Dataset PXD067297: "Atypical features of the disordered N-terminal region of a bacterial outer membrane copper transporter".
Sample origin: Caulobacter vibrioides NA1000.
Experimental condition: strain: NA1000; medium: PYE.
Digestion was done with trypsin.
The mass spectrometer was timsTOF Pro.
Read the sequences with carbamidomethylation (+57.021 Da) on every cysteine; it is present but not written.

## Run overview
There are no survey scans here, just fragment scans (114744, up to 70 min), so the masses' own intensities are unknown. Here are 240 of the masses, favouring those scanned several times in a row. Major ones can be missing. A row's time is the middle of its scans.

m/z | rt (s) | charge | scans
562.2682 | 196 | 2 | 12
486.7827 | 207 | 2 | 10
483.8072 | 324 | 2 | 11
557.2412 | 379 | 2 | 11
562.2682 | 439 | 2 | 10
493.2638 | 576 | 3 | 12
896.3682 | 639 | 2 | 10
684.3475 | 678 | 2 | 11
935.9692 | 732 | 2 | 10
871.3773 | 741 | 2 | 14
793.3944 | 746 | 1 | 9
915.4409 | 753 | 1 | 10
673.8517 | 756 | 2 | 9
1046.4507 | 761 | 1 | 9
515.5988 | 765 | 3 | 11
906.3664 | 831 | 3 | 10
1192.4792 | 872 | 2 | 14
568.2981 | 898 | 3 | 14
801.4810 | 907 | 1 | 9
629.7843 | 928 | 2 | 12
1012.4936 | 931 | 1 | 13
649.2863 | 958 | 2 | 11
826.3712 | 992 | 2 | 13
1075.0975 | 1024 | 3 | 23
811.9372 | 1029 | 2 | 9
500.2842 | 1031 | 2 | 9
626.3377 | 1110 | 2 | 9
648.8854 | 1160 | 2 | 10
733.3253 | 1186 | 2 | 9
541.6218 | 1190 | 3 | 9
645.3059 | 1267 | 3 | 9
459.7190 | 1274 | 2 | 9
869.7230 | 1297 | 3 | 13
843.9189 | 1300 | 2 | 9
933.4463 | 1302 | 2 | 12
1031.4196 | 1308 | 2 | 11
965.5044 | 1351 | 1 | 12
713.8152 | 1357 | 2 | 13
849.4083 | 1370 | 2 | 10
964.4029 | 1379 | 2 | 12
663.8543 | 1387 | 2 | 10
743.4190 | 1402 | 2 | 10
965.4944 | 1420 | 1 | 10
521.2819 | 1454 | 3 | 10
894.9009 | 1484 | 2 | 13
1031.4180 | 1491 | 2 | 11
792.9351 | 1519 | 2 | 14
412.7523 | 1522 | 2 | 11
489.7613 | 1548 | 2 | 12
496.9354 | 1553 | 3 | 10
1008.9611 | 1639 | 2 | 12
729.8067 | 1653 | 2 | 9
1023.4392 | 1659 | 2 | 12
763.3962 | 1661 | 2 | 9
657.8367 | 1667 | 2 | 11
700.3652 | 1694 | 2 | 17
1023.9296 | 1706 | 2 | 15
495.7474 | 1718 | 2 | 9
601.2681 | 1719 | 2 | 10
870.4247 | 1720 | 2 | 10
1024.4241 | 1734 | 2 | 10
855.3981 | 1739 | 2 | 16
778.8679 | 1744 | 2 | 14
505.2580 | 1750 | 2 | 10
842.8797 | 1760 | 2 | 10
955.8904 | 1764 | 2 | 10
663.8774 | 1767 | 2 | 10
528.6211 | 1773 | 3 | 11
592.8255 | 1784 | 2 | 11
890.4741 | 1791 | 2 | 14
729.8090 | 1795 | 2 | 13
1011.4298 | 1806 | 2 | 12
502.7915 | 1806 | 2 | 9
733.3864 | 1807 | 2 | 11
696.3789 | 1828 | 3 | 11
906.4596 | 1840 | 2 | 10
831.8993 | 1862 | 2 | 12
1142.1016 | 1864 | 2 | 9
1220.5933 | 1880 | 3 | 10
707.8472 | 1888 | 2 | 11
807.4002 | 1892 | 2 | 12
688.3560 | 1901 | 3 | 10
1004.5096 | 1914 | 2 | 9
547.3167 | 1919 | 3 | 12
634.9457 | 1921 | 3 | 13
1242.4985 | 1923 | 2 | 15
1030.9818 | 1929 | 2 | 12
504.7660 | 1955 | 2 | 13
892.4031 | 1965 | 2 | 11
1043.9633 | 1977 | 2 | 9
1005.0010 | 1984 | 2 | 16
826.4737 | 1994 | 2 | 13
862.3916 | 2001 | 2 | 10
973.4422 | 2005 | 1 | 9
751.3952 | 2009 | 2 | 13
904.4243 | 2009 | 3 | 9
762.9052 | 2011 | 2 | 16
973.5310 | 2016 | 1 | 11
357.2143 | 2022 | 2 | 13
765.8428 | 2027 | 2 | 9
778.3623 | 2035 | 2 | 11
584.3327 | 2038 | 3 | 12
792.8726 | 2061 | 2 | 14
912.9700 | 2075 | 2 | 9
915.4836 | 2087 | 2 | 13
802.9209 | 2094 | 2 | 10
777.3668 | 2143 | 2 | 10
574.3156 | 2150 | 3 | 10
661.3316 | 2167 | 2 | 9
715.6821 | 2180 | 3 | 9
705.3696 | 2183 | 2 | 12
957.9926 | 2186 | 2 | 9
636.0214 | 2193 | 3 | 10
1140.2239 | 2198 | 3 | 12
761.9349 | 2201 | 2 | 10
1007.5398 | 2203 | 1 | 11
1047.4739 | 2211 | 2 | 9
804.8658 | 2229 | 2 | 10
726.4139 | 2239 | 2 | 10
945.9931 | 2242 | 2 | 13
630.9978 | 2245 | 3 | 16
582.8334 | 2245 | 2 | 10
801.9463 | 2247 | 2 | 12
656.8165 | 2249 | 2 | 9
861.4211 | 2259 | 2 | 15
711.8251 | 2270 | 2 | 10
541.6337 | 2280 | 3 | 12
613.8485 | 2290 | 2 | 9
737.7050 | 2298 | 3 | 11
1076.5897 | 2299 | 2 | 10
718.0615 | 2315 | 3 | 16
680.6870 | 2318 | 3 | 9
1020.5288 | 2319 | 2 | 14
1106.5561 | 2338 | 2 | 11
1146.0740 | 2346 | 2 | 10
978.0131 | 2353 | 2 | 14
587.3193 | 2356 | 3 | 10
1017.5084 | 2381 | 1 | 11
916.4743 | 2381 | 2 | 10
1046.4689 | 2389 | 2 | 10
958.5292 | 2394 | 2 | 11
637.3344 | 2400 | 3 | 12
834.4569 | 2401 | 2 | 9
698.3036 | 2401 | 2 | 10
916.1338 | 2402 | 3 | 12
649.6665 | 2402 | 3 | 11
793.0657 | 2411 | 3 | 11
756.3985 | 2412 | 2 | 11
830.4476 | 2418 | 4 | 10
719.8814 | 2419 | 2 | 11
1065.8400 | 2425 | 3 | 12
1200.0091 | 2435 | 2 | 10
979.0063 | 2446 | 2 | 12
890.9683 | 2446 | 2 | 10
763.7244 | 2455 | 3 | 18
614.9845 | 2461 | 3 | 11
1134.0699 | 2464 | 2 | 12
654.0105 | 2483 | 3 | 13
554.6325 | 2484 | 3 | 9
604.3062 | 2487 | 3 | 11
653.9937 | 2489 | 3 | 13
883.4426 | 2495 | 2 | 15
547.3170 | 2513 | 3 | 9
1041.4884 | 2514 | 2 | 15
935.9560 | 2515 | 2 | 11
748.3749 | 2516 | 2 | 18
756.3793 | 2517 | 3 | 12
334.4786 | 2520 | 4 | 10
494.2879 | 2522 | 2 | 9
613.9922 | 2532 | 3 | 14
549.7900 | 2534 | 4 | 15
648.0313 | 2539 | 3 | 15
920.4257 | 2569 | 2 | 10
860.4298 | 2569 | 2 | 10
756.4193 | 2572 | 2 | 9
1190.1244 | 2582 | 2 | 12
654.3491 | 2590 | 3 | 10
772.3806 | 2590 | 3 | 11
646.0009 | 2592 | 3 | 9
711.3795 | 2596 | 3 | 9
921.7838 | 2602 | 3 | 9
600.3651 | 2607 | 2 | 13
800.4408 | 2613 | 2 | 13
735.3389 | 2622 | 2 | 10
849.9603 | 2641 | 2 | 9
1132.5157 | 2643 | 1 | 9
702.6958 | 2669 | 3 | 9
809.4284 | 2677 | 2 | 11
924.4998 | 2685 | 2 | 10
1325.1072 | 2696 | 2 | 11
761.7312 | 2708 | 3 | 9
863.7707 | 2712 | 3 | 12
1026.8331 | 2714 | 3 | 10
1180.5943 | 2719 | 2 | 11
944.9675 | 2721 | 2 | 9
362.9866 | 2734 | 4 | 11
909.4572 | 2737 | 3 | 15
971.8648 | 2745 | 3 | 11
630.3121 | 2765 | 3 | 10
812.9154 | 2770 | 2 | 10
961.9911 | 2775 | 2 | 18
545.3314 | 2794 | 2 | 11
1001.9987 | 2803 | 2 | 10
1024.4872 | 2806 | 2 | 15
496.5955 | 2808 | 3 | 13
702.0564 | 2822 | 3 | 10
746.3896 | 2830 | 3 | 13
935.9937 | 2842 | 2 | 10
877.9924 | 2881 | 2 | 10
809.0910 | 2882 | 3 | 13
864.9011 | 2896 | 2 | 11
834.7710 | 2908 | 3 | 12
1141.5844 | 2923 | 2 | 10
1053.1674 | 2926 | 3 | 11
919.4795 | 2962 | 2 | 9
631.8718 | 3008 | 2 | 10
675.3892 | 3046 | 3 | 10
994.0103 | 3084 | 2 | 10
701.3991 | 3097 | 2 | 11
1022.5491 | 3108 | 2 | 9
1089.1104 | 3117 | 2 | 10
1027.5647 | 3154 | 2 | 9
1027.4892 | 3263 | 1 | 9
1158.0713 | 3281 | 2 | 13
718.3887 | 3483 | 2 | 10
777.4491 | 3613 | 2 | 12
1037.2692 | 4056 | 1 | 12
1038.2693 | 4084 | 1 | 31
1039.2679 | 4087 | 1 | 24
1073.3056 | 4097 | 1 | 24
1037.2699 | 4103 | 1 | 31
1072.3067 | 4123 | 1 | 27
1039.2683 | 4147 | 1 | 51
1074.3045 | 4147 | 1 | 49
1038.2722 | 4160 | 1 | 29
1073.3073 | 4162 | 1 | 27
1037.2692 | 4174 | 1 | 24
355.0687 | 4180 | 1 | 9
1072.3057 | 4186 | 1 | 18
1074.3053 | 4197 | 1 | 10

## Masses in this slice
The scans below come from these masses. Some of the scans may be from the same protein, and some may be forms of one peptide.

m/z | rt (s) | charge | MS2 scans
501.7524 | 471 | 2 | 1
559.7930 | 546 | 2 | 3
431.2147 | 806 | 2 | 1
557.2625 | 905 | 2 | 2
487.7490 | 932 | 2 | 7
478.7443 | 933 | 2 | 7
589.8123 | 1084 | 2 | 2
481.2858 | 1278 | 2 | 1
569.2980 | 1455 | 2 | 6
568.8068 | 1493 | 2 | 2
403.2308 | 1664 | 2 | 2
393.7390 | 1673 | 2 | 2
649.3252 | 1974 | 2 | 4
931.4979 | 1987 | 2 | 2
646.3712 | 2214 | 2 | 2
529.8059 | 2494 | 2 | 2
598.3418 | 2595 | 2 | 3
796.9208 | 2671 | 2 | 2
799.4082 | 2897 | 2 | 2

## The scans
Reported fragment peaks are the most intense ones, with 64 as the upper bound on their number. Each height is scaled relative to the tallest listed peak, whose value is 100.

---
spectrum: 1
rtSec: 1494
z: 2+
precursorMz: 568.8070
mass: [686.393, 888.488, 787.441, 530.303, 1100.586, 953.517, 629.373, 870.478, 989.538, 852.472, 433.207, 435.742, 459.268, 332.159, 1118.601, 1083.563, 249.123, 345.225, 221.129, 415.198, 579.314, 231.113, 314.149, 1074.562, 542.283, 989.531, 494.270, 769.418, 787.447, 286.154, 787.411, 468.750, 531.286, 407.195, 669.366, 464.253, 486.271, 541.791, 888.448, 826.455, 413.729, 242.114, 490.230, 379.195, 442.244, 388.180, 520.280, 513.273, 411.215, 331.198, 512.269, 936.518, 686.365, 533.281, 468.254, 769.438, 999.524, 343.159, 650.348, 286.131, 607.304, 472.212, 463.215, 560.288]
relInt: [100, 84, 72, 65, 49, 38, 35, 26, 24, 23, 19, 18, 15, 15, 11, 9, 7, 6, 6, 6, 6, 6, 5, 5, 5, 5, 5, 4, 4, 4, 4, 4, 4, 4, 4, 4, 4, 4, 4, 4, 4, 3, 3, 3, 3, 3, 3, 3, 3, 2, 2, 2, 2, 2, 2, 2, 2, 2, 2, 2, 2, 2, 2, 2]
Sequence: FTTTGVANGIR, probability 0.99
Protein: UDP-N-acetylmuramate--L-alanine ligase (murC, B8H086)
Annotation:
* 686.393 = y7
* 888.488 = y9
* 787.441 = y8
* 530.303 = y5
* 629.373 = y6
* 870.478 = y9-H2O
* 989.538 = y10
* 433.207 = b4-H2O
* 435.742 = y9-H2O++
* 459.268 = y4
* 332.159 = b3-H2O
* 249.123 = b2
* 345.225 = y3
* 221.129 = a2
* 579.314 = a6
* 231.113 = b2-H2O
* 669.366 = y7-NH3
* 486.271 = y10-H2O++
* 490.230 = b5-H2O
* 442.244 = y4-NH3
* 513.273 = y5-NH3
* 769.438 = y8-H2O
* 607.304 = b6
* 560.288 = precursor-NH3++

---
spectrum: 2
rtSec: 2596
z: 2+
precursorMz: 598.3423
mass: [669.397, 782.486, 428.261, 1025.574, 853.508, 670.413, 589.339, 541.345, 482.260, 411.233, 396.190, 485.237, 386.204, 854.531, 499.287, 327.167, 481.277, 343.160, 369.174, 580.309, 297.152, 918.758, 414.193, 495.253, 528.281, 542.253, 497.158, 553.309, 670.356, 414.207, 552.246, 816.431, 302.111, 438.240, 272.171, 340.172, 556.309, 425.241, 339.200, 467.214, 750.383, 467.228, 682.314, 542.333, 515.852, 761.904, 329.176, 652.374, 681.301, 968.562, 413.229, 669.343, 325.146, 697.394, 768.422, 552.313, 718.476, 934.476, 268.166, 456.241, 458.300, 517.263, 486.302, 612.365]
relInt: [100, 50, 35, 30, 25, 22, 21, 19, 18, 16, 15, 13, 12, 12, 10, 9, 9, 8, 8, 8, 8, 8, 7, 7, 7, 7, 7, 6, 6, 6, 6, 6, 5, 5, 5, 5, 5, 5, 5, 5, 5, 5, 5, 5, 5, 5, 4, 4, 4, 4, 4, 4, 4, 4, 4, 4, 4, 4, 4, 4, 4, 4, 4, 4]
Sequence: GLGDALAGLPGVR, probability 0.99
Protein: TonB-dependent receptor (CCNA_00214, A0A0H3C421)
Annotation:
* 669.397 = y7
* 782.486 = y8
* 428.261 = y4
* 1025.574 = y11
* 589.339 = precursor-H2O++
* 541.345 = y5
* 411.233 = y4-NH3
* 396.190 = b5-H2O
* 386.204 = a5
* 343.160 = b4
* 580.309 = b7-H2O
* 414.193 = b5
* 339.200 = AGLP internal
* 652.374 = y7-NH3
* 968.562 = y10
* 325.146 = b4-H2O
* 768.422 = b9
* 268.166 = GLP internal

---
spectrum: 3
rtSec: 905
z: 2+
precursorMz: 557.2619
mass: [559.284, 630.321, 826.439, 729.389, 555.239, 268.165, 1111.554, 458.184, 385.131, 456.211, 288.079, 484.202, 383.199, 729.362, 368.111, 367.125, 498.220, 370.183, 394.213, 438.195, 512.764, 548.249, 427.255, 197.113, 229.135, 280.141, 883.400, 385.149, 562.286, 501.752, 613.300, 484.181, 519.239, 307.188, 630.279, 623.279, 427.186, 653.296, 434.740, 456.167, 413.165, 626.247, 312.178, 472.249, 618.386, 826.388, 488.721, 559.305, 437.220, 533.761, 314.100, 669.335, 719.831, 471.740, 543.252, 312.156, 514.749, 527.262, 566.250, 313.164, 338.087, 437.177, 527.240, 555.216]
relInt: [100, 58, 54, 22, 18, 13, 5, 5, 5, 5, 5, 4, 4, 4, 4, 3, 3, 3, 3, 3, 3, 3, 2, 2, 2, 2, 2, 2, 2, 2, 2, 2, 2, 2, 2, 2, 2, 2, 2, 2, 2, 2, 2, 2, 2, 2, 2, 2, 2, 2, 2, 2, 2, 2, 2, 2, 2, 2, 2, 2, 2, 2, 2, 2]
Sequence: GDDPVAPTADR, probability 0.90
Protein: Cell division protein ZapE (zapE, A0A0H3CC45)
Annotation:
* 559.284 = y5
* 630.321 = y6
* 826.439 = y8
* 729.389 = y7
* 555.239 = b6
* 268.165 = PVA internal
* 385.131 = b4
* 456.211 = a5
* 288.079 = b3
* 484.202 = b5
* 367.125 = b4-H2O
* 548.249 = precursor-H2O++
* 280.141 = y5++
* 613.300 = y6-NH3
* 312.156 = DPV internal

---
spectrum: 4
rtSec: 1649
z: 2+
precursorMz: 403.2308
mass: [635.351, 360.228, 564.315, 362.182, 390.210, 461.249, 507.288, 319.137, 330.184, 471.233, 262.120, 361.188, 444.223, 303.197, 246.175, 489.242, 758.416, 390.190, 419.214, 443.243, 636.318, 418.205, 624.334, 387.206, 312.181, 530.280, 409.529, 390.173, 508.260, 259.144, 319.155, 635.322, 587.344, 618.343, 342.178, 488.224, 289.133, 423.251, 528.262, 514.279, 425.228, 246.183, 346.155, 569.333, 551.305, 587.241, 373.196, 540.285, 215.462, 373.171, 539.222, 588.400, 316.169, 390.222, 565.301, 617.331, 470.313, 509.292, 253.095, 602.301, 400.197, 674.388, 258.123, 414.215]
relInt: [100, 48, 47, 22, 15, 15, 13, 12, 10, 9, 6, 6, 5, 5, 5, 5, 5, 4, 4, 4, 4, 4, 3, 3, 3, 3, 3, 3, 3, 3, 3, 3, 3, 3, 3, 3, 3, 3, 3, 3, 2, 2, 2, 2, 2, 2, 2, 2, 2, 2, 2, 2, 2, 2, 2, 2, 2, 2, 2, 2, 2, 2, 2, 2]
Sequence: GLAGFGGVK, probability 0.99
Protein: UDP-N-acetylmuramate--L-alanine ligase (murC, B8H086)
Annotation:
* 635.351 = y7
* 360.228 = y4
* 564.315 = y6
* 507.288 = y5
* 319.137 = GFGG internal
* 262.120 = GFG internal
* 361.188 = FGGV internal
* 303.197 = y3
* 246.183 = y2

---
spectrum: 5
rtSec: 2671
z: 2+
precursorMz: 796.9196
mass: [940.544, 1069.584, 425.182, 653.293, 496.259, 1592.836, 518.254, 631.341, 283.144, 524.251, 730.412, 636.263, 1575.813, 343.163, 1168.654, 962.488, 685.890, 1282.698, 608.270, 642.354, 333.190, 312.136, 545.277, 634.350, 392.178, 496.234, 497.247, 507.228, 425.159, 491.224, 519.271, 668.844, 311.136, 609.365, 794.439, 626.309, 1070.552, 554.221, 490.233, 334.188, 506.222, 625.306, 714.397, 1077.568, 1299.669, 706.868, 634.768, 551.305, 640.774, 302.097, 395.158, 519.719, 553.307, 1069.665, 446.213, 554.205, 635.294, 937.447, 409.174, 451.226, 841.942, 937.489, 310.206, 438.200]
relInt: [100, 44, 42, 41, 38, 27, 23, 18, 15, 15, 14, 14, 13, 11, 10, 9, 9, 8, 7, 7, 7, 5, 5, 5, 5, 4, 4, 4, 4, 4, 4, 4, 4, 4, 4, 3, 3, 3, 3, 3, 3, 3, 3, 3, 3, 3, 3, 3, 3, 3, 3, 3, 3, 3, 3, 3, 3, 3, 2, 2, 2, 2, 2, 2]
Sequence: YFNVEPLVIGENAK, probability 0.99
Protein: Type III pantothenate kinase (coaX, Q9A6Z1)
Annotation:
* 940.544 = y9
* 1069.584 = y10
* 425.182 = b3
* 653.293 = b5
* 1592.836 = precursor
* 518.254 = y5
* 631.341 = y6
* 283.144 = a2
* 524.251 = b4
* 730.412 = y7
* 636.263 = b5-NH3
* 343.163 = NVE internal
* 1168.654 = y11
* 962.488 = b8
* 1282.698 = y12
* 507.228 = b4-NH3
* 311.136 = b2
* 706.868 = y13-NH3++

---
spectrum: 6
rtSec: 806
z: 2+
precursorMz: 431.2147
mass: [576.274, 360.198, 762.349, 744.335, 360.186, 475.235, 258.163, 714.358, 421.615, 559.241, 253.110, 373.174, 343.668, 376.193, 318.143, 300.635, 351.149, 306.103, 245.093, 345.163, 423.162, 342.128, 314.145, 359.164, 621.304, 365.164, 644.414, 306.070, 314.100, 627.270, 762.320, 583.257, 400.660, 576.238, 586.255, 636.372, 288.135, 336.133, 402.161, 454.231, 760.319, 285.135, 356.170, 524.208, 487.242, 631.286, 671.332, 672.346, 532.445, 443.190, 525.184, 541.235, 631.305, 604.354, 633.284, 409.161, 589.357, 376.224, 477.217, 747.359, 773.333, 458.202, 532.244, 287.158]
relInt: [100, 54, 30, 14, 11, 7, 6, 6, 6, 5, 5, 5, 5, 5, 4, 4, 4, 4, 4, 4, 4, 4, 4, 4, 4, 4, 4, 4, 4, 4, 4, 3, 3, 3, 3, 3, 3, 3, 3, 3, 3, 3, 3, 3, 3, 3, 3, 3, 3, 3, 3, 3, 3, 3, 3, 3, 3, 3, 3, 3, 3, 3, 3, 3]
Sequence: VWTDGQR, probability 0.98
Protein: TonB-dependent receptor (CCNA_00214, A0A0H3C421)
Annotation:
* 576.274 = y5
* 360.198 = y3
* 762.349 = y6
* 744.335 = y6-H2O
* 475.235 = y4
* 258.163 = a2
* 559.241 = b5
* 288.135 = WT internal
* 402.161 = TDGQ internal
* 541.235 = b5-H2O
* 458.202 = y4-NH3

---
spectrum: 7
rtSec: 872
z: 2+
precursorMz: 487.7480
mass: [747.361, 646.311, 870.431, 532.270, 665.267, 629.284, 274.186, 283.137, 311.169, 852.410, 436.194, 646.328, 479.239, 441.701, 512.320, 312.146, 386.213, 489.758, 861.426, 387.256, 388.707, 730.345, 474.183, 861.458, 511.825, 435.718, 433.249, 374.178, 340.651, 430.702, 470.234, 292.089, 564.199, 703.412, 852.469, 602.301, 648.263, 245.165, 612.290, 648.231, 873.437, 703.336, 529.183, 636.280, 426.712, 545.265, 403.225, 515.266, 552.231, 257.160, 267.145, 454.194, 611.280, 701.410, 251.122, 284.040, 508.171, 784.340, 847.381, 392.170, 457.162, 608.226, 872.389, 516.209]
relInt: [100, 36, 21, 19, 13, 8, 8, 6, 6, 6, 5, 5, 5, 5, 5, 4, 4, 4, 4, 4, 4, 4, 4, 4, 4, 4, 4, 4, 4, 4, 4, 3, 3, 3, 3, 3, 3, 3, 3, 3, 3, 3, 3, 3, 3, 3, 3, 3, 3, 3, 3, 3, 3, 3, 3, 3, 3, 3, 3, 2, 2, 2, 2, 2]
Sequence: NLTNEEVR, probability 0.99
Protein: TonB-dependent receptor (CCNA_00214, A0A0H3C421)
Annotation:
* 747.361 = y6
* 646.311 = y5
* 532.270 = y4
* 629.284 = y5-NH3
* 274.186 = y2
* 311.169 = b3-H2O
* 479.239 = precursor-NH3++
* 474.183 = TNEE internal
* 374.178 = y6++
* 403.225 = y3
* 257.160 = y2-NH3

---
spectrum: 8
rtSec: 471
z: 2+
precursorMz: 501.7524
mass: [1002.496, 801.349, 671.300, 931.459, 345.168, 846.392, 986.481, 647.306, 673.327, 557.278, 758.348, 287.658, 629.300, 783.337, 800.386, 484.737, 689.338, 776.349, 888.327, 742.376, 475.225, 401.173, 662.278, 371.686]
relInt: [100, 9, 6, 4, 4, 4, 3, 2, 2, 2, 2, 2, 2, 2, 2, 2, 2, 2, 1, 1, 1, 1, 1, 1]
Sequence: ALEDENRR, probability 0.90
Protein: Transposase (CCNA_00548, A0A0H3CAT5)
Annotation:
* 1002.496 = precursor
* 801.349 = y6-NH3
* 931.459 = y7
* 345.168 = y5++
* 557.278 = y4-NH3
* 287.658 = y4++
* 689.338 = y5
* 401.173 = y6-NH3++

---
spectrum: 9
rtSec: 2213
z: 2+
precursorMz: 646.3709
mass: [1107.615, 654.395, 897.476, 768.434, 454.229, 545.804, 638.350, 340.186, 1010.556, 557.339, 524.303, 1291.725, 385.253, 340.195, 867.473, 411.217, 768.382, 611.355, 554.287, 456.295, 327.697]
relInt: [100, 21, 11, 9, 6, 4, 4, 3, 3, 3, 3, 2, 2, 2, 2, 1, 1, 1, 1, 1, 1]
Sequence: ALPLENPTALPR, probability 0.99
Protein: UDP-N-acetylmuramate--L-alanine ligase (murC, B8H086)
Annotation:
* 1107.615 = y10
* 654.395 = y6
* 897.476 = y8
* 768.434 = y7
* 454.229 = PLEN internal
* 545.804 = y10-NH3++
* 638.350 = b6
* 340.186 = PLE internal
* 1010.556 = y9
* 557.339 = y5
* 524.303 = b5
* 1291.725 = precursor
* 385.253 = y3
* 456.295 = y4
* 327.697 = y6++

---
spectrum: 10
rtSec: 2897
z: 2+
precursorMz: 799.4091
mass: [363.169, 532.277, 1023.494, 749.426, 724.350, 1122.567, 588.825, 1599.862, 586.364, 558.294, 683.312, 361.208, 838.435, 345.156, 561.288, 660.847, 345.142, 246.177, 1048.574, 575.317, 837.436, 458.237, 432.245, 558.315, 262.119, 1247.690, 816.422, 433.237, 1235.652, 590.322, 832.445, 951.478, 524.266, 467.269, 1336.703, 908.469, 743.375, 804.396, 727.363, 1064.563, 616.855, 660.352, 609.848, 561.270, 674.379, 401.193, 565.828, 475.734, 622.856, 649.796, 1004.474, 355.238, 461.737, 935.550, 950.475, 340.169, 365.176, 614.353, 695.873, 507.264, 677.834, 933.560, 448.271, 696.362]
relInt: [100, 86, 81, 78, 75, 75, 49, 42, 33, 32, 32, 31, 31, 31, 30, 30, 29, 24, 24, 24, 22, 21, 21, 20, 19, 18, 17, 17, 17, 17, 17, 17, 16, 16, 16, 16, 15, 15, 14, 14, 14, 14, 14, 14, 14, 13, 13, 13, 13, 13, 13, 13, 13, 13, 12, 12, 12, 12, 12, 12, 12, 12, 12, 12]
Sequence: FNTLVDALYEADVK, probability 0.99
Protein: Cell division protein ZapE (zapE, A0A0H3CC45)
Annotation:
* 363.169 = b3
* 1023.494 = y9
* 724.350 = y6
* 1122.567 = y10
* 558.294 = b5-NH3
* 361.208 = y3
* 345.156 = b3-H2O
* 561.288 = y5
* 246.177 = y2
* 575.317 = b5
* 837.436 = y7
* 458.237 = b4-H2O
* 432.245 = y4
* 262.119 = b2
* 1235.652 = y11
* 1336.703 = y12
* 908.469 = y8
* 743.375 = b7-H2O

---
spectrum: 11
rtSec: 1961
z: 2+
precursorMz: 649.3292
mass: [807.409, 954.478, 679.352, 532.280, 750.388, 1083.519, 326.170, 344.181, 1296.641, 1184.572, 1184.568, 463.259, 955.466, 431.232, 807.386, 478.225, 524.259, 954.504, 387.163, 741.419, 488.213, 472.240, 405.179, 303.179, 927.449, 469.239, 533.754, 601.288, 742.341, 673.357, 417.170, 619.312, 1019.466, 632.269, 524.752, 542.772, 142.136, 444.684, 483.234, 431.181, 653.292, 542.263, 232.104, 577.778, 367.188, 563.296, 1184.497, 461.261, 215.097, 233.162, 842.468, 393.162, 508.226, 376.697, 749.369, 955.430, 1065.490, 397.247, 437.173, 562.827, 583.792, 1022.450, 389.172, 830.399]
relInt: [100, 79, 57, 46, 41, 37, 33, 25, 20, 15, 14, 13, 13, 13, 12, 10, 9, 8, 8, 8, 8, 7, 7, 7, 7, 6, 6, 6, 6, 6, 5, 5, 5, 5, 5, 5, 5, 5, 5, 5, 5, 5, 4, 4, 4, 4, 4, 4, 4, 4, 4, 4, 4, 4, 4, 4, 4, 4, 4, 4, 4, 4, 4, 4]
Sequence: ITEFGAFTQQR, probability 0.99
Protein: TonB-dependent receptor (CCNA_00214, A0A0H3C421)
Annotation:
* 807.409 = y7
* 954.478 = y8
* 679.352 = y5
* 532.280 = y4
* 750.388 = y6
* 1083.519 = y9
* 326.170 = b3-H2O
* 344.181 = b3
* 1184.568 = y10
* 431.232 = y3
* 405.179 = EFGA internal
* 303.179 = y2
* 533.754 = y9-NH3++
* 619.312 = b6
* 542.263 = y9++
* 367.188 = y6-NH3++

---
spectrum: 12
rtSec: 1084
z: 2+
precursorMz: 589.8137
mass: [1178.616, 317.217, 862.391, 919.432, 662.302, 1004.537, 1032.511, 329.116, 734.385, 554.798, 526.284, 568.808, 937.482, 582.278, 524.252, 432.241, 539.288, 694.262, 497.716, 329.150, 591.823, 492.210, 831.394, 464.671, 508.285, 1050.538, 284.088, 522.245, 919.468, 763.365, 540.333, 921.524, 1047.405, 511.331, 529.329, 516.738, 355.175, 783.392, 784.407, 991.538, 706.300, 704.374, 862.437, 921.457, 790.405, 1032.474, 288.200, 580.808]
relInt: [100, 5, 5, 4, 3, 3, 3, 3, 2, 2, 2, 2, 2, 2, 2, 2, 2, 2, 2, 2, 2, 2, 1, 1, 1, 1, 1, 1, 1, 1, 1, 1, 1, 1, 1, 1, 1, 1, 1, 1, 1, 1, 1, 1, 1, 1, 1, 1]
Sequence: AGEAVRYDGLK, probability 0.90
Protein: UDP-N-acetylmuramate--L-alanine ligase (murC, B8H086)
Annotation:
* 1178.616 = precursor
* 317.217 = y3
* 862.391 = b8
* 919.432 = b9
* 1032.511 = b10
* 734.385 = y6-NH3
* 432.241 = y4
* 329.150 = b4
* 1050.538 = y9
* 921.524 = y8
* 580.808 = precursor-H2O++

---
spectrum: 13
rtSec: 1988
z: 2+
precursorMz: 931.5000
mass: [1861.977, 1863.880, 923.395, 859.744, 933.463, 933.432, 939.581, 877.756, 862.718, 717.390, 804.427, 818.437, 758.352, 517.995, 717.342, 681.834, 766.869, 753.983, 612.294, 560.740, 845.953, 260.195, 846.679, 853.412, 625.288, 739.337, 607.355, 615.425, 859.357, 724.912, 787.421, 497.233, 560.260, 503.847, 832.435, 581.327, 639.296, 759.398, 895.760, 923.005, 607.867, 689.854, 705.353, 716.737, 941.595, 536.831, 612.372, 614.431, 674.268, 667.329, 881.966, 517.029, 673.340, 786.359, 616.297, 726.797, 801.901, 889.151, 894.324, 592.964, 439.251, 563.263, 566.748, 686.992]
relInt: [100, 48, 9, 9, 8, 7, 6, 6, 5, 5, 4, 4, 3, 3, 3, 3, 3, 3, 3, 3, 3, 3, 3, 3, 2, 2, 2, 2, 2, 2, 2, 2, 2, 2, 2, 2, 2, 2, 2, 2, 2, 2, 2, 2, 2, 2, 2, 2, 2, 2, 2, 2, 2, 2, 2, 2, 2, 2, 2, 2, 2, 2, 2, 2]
Sequence: VVDDYGHHPVEIAAVLK, probability 0.90
Protein: UDP-N-acetylmuramate--L-alanine ligase (murC, B8H086)
Annotation:
* 1861.977 = precursor
* 923.395 = b8
* 939.581 = y9
* 717.390 = y13++
* 260.195 = y2
* 607.355 = y11++
* 560.260 = b10++
* 832.435 = y15++
* 614.431 = y6
* 881.966 = y16++
* 801.901 = b15++

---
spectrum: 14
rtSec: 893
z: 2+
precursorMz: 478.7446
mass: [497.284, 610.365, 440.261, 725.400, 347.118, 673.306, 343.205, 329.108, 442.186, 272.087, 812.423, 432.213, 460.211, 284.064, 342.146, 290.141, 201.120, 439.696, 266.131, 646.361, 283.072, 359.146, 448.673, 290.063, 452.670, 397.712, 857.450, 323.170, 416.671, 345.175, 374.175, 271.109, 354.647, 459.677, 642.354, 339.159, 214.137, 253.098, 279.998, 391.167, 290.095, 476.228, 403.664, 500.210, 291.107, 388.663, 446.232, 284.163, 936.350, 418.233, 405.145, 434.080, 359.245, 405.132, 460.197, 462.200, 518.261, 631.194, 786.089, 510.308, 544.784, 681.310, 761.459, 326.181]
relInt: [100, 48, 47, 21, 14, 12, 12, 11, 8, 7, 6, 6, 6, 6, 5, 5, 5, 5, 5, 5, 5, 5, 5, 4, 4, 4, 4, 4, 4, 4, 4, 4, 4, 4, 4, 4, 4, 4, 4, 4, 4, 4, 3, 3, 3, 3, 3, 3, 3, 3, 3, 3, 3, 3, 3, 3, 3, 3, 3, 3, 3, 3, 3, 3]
Sequence: GSSDLGPPAR, probability 0.99
Protein: TonB-dependent receptor (CCNA_00214, A0A0H3C421)
Annotation:
* 497.284 = y5
* 610.365 = y6
* 440.261 = y4
* 725.400 = y7
* 347.118 = b4
* 343.205 = y3
* 329.108 = b4-H2O
* 442.186 = b5-H2O
* 272.087 = SSD-H2O internal
* 812.423 = y8
* 397.712 = y8-H2O++
* 323.170 = GPPA internal
* 290.095 = SSD internal
* 460.197 = b5
* 326.181 = y3-NH3

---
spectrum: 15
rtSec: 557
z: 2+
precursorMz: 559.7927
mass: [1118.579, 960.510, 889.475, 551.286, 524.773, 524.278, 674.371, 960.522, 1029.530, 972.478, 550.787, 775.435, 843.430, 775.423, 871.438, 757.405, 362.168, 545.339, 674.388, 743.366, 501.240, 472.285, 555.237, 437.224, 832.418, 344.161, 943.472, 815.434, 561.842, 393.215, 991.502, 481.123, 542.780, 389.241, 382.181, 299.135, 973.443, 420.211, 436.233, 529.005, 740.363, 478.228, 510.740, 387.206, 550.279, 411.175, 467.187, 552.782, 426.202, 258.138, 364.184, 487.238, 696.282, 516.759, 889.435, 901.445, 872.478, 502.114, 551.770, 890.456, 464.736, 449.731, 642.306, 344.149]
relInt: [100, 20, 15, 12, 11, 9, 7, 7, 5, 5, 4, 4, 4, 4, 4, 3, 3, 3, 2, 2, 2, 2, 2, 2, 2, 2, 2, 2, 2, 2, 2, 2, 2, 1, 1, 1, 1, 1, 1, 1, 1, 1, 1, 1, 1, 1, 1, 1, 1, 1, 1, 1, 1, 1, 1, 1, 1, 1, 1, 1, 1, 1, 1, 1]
Sequence: ASANTERLEK, probability 0.99
Protein: UDP-N-acetylmuramate--L-alanine ligase (murC, B8H086)
Annotation:
* 1118.579 = precursor
* 960.510 = y8
* 889.475 = y7
* 551.286 = precursor-NH3++
* 524.278 = y9++
* 1029.530 = y9-H2O
* 972.478 = b9
* 550.787 = precursor-H2O++
* 775.435 = y6
* 843.430 = b8
* 545.339 = y4
* 674.388 = y5
* 501.240 = NTER internal
* 344.161 = b4
* 389.241 = y3
* 436.233 = y7-H2O++
* 478.228 = b9-NH3++

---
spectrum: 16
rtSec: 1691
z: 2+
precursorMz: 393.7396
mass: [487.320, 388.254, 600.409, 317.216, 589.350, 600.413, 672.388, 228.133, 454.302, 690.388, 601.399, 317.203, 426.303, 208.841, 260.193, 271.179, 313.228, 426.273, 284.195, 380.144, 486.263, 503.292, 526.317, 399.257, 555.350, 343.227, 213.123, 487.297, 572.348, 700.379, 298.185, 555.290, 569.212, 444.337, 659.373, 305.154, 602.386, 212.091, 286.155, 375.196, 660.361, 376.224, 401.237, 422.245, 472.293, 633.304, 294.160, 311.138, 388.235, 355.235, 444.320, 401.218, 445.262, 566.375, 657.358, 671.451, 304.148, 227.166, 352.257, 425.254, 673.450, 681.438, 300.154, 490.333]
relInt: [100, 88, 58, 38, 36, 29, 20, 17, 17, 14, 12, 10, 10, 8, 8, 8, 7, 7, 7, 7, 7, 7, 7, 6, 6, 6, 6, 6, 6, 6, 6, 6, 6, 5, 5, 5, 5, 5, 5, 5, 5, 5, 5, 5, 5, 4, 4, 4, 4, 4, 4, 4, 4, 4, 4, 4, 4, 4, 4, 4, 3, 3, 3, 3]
Sequence: DALVAGLK, probability 0.99
Protein: UDP-N-acetylmuramate--L-alanine ligase (murC, B8H086)
Annotation:
* 487.320 = y5
* 388.254 = y4
* 600.409 = y6
* 317.216 = y3
* 228.133 = VAG internal
* 260.193 = y2
* 284.195 = ALV internal
* 355.235 = ALVA internal
* 671.451 = y7
* 300.154 = b3

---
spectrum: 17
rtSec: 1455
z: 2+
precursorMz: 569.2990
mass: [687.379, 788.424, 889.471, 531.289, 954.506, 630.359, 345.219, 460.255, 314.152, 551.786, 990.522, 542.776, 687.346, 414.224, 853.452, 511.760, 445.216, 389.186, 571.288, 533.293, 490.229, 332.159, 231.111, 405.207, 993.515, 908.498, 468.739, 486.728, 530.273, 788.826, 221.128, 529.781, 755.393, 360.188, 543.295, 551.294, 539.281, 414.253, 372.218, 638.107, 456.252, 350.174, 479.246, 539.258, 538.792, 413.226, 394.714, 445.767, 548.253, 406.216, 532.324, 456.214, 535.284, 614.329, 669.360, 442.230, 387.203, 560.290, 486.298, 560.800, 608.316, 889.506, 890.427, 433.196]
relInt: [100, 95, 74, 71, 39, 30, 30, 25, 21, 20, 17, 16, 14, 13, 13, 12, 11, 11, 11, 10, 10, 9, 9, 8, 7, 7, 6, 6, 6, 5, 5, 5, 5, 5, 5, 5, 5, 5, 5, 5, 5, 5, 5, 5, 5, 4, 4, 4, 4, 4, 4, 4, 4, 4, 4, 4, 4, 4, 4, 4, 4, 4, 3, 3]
Relative to scan 1, the neutral mass is about 0.98 Da heavier. Recurring here: that scan's y3. Moved by the same mass: scan 1's y4 to 460.255, y5 to 531.289, y6 to 630.359, y7 to 687.379, y8 to 788.424.
Sequence: FTTTGVAN[+0.9840]GIR, probability 0.99
Protein: UDP-N-acetylmuramate--L-alanine ligase (murC, B8H086)
Annotation:
* 687.379 = y7
* 788.424 = y8
* 889.471 = y9
* 531.289 = y5
* 630.359 = y6
* 345.219 = y3
* 460.255 = y4
* 990.522 = y10
* 490.229 = b5-H2O
* 332.159 = b3-H2O
* 231.111 = b2-H2O
* 221.128 = a2
* 350.174 = b3
* 394.714 = y8++
* 560.290 = precursor-H2O++

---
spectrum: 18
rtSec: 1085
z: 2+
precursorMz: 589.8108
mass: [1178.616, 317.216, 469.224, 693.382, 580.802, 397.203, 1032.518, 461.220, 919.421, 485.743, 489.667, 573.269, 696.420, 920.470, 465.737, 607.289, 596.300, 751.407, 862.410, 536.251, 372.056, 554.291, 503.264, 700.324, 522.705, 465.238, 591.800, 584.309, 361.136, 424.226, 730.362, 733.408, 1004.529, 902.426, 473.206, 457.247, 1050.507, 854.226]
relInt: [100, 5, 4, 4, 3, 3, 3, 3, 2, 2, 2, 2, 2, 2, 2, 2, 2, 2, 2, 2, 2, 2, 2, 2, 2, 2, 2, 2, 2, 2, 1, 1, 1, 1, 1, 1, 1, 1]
The same precursor as scan 12 and at about the same time. Recurring here: scan 12's b8, b9, b10 and y3.
Sequence: AGEAVRYDGLK, probability 0.90
Protein: UDP-N-acetylmuramate--L-alanine ligase (murC, B8H086)
Annotation:
* 1178.616 = precursor
* 317.216 = y3
* 580.802 = precursor-H2O++
* 1032.518 = b10
* 919.421 = b9
* 751.407 = y6
* 862.410 = b8
* 554.291 = y10++
* 584.309 = b6
* 730.362 = b7-NH3
* 733.408 = y6-H2O

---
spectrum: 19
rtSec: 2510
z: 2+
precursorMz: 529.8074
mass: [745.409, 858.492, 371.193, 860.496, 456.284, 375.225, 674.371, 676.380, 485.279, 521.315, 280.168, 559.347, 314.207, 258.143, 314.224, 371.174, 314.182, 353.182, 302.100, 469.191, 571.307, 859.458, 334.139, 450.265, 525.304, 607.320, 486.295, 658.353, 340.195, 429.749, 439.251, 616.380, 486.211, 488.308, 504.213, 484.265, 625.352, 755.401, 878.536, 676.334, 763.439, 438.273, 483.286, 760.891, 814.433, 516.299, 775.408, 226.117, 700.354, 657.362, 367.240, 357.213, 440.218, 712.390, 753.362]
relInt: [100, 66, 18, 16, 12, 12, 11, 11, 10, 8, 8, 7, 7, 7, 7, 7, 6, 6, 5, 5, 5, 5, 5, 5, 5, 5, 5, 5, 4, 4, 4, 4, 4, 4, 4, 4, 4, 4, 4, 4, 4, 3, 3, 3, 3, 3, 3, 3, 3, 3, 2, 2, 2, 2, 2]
Sequence: SLLADAILDK, probability 0.99
Protein: Transposase (CCNA_00548, A0A0H3CAT5)
Annotation:
* 745.409 = y7
* 858.492 = y8
* 371.193 = LADA internal
* 375.225 = y3
* 674.371 = y6
* 559.347 = y5
* 314.207 = b3
* 571.307 = b6
* 486.295 = y9++
* 429.749 = y8++
* 488.308 = y4
* 357.213 = y3-H2O

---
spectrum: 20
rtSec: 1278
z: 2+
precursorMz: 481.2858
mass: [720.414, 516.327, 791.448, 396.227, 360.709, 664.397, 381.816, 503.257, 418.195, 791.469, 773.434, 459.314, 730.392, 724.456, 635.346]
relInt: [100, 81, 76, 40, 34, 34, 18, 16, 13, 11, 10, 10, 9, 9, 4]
Compared with scan 4, this peptide measures about 156.11 Da heavier. Shifted by that mass: that scan's y4 to 516.327 (y5 here), y6 to 720.414 (y7 here), y7 to 791.448 (y8 here).
Sequence: GLAGFGGVKR, probability 0.90
Protein: UDP-N-acetylmuramate--L-alanine ligase (murC, B8H086)
Annotation:
* 720.414 = y7
* 516.327 = y5
* 791.448 = y8
* 396.227 = y8++
* 360.709 = y7++
* 503.257 = b6

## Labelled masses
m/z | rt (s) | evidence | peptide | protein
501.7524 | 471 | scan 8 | ALEDENRR | Transposase (A0A0H3CAT5)
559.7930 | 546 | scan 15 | ASANTERLEK | murC
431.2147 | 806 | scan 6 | VWTDGQR | TonB-dependent receptor (A0A0H3C421)
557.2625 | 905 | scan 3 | GDDPVAPTADR | zapE
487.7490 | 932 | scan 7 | NLTNEEVR | TonB-dependent receptor (A0A0H3C421)
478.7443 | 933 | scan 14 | GSSDLGPPAR | TonB-dependent receptor (A0A0H3C421)
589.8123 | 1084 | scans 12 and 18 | AGEAVRYDGLK | murC
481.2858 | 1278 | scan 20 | GLAGFGGVKR | murC
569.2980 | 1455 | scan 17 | FTTTGVAN[+0.9840]GIR | murC
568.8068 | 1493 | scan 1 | FTTTGVANGIR | murC
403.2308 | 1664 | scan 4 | GLAGFGGVK | murC
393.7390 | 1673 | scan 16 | DALVAGLK | murC
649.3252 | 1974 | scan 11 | ITEFGAFTQQR | TonB-dependent receptor (A0A0H3C421)
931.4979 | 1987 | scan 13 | VVDDYGHHPVEIAAVLK | murC
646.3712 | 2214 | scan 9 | ALPLENPTALPR | murC
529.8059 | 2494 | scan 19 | SLLADAILDK | Transposase (A0A0H3CAT5)
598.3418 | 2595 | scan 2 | GLGDALAGLPGVR | TonB-dependent receptor (A0A0H3C421)
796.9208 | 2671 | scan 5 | YFNVEPLVIGENAK | coaX
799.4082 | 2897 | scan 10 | FNTLVDALYEADVK | zapE

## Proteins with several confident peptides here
- Scans 1, 4, 9, 12, 13, 15, 16, 17, 18 and 20: 8 peptides of UDP-N-acetylmuramate--L-alanine ligase (murC, B8H086). These scans cover residues 46-55, 273-283, 315-324, 326-353, 412-419 and 426-437 of its 473 residues.
- Scans 2, 6, 7, 11 and 14: 5 peptides of TonB-dependent receptor (CCNA_00214, A0A0H3C421). These scans cover residues 74-86, 393-403, 554-560, 573-582 and 649-656 of its 681 residues.
- Scans 3 and 10: 2 peptides of Cell division protein ZapE (zapE, A0A0H3CC45). These scans cover residues 121-131 and 316-329 of its 372 residues.
- Scans 8 and 19: 2 peptides of Transposase (CCNA_00548, A0A0H3CAT5). These scans cover residues 58-65 and 68-77 of its 88 residues.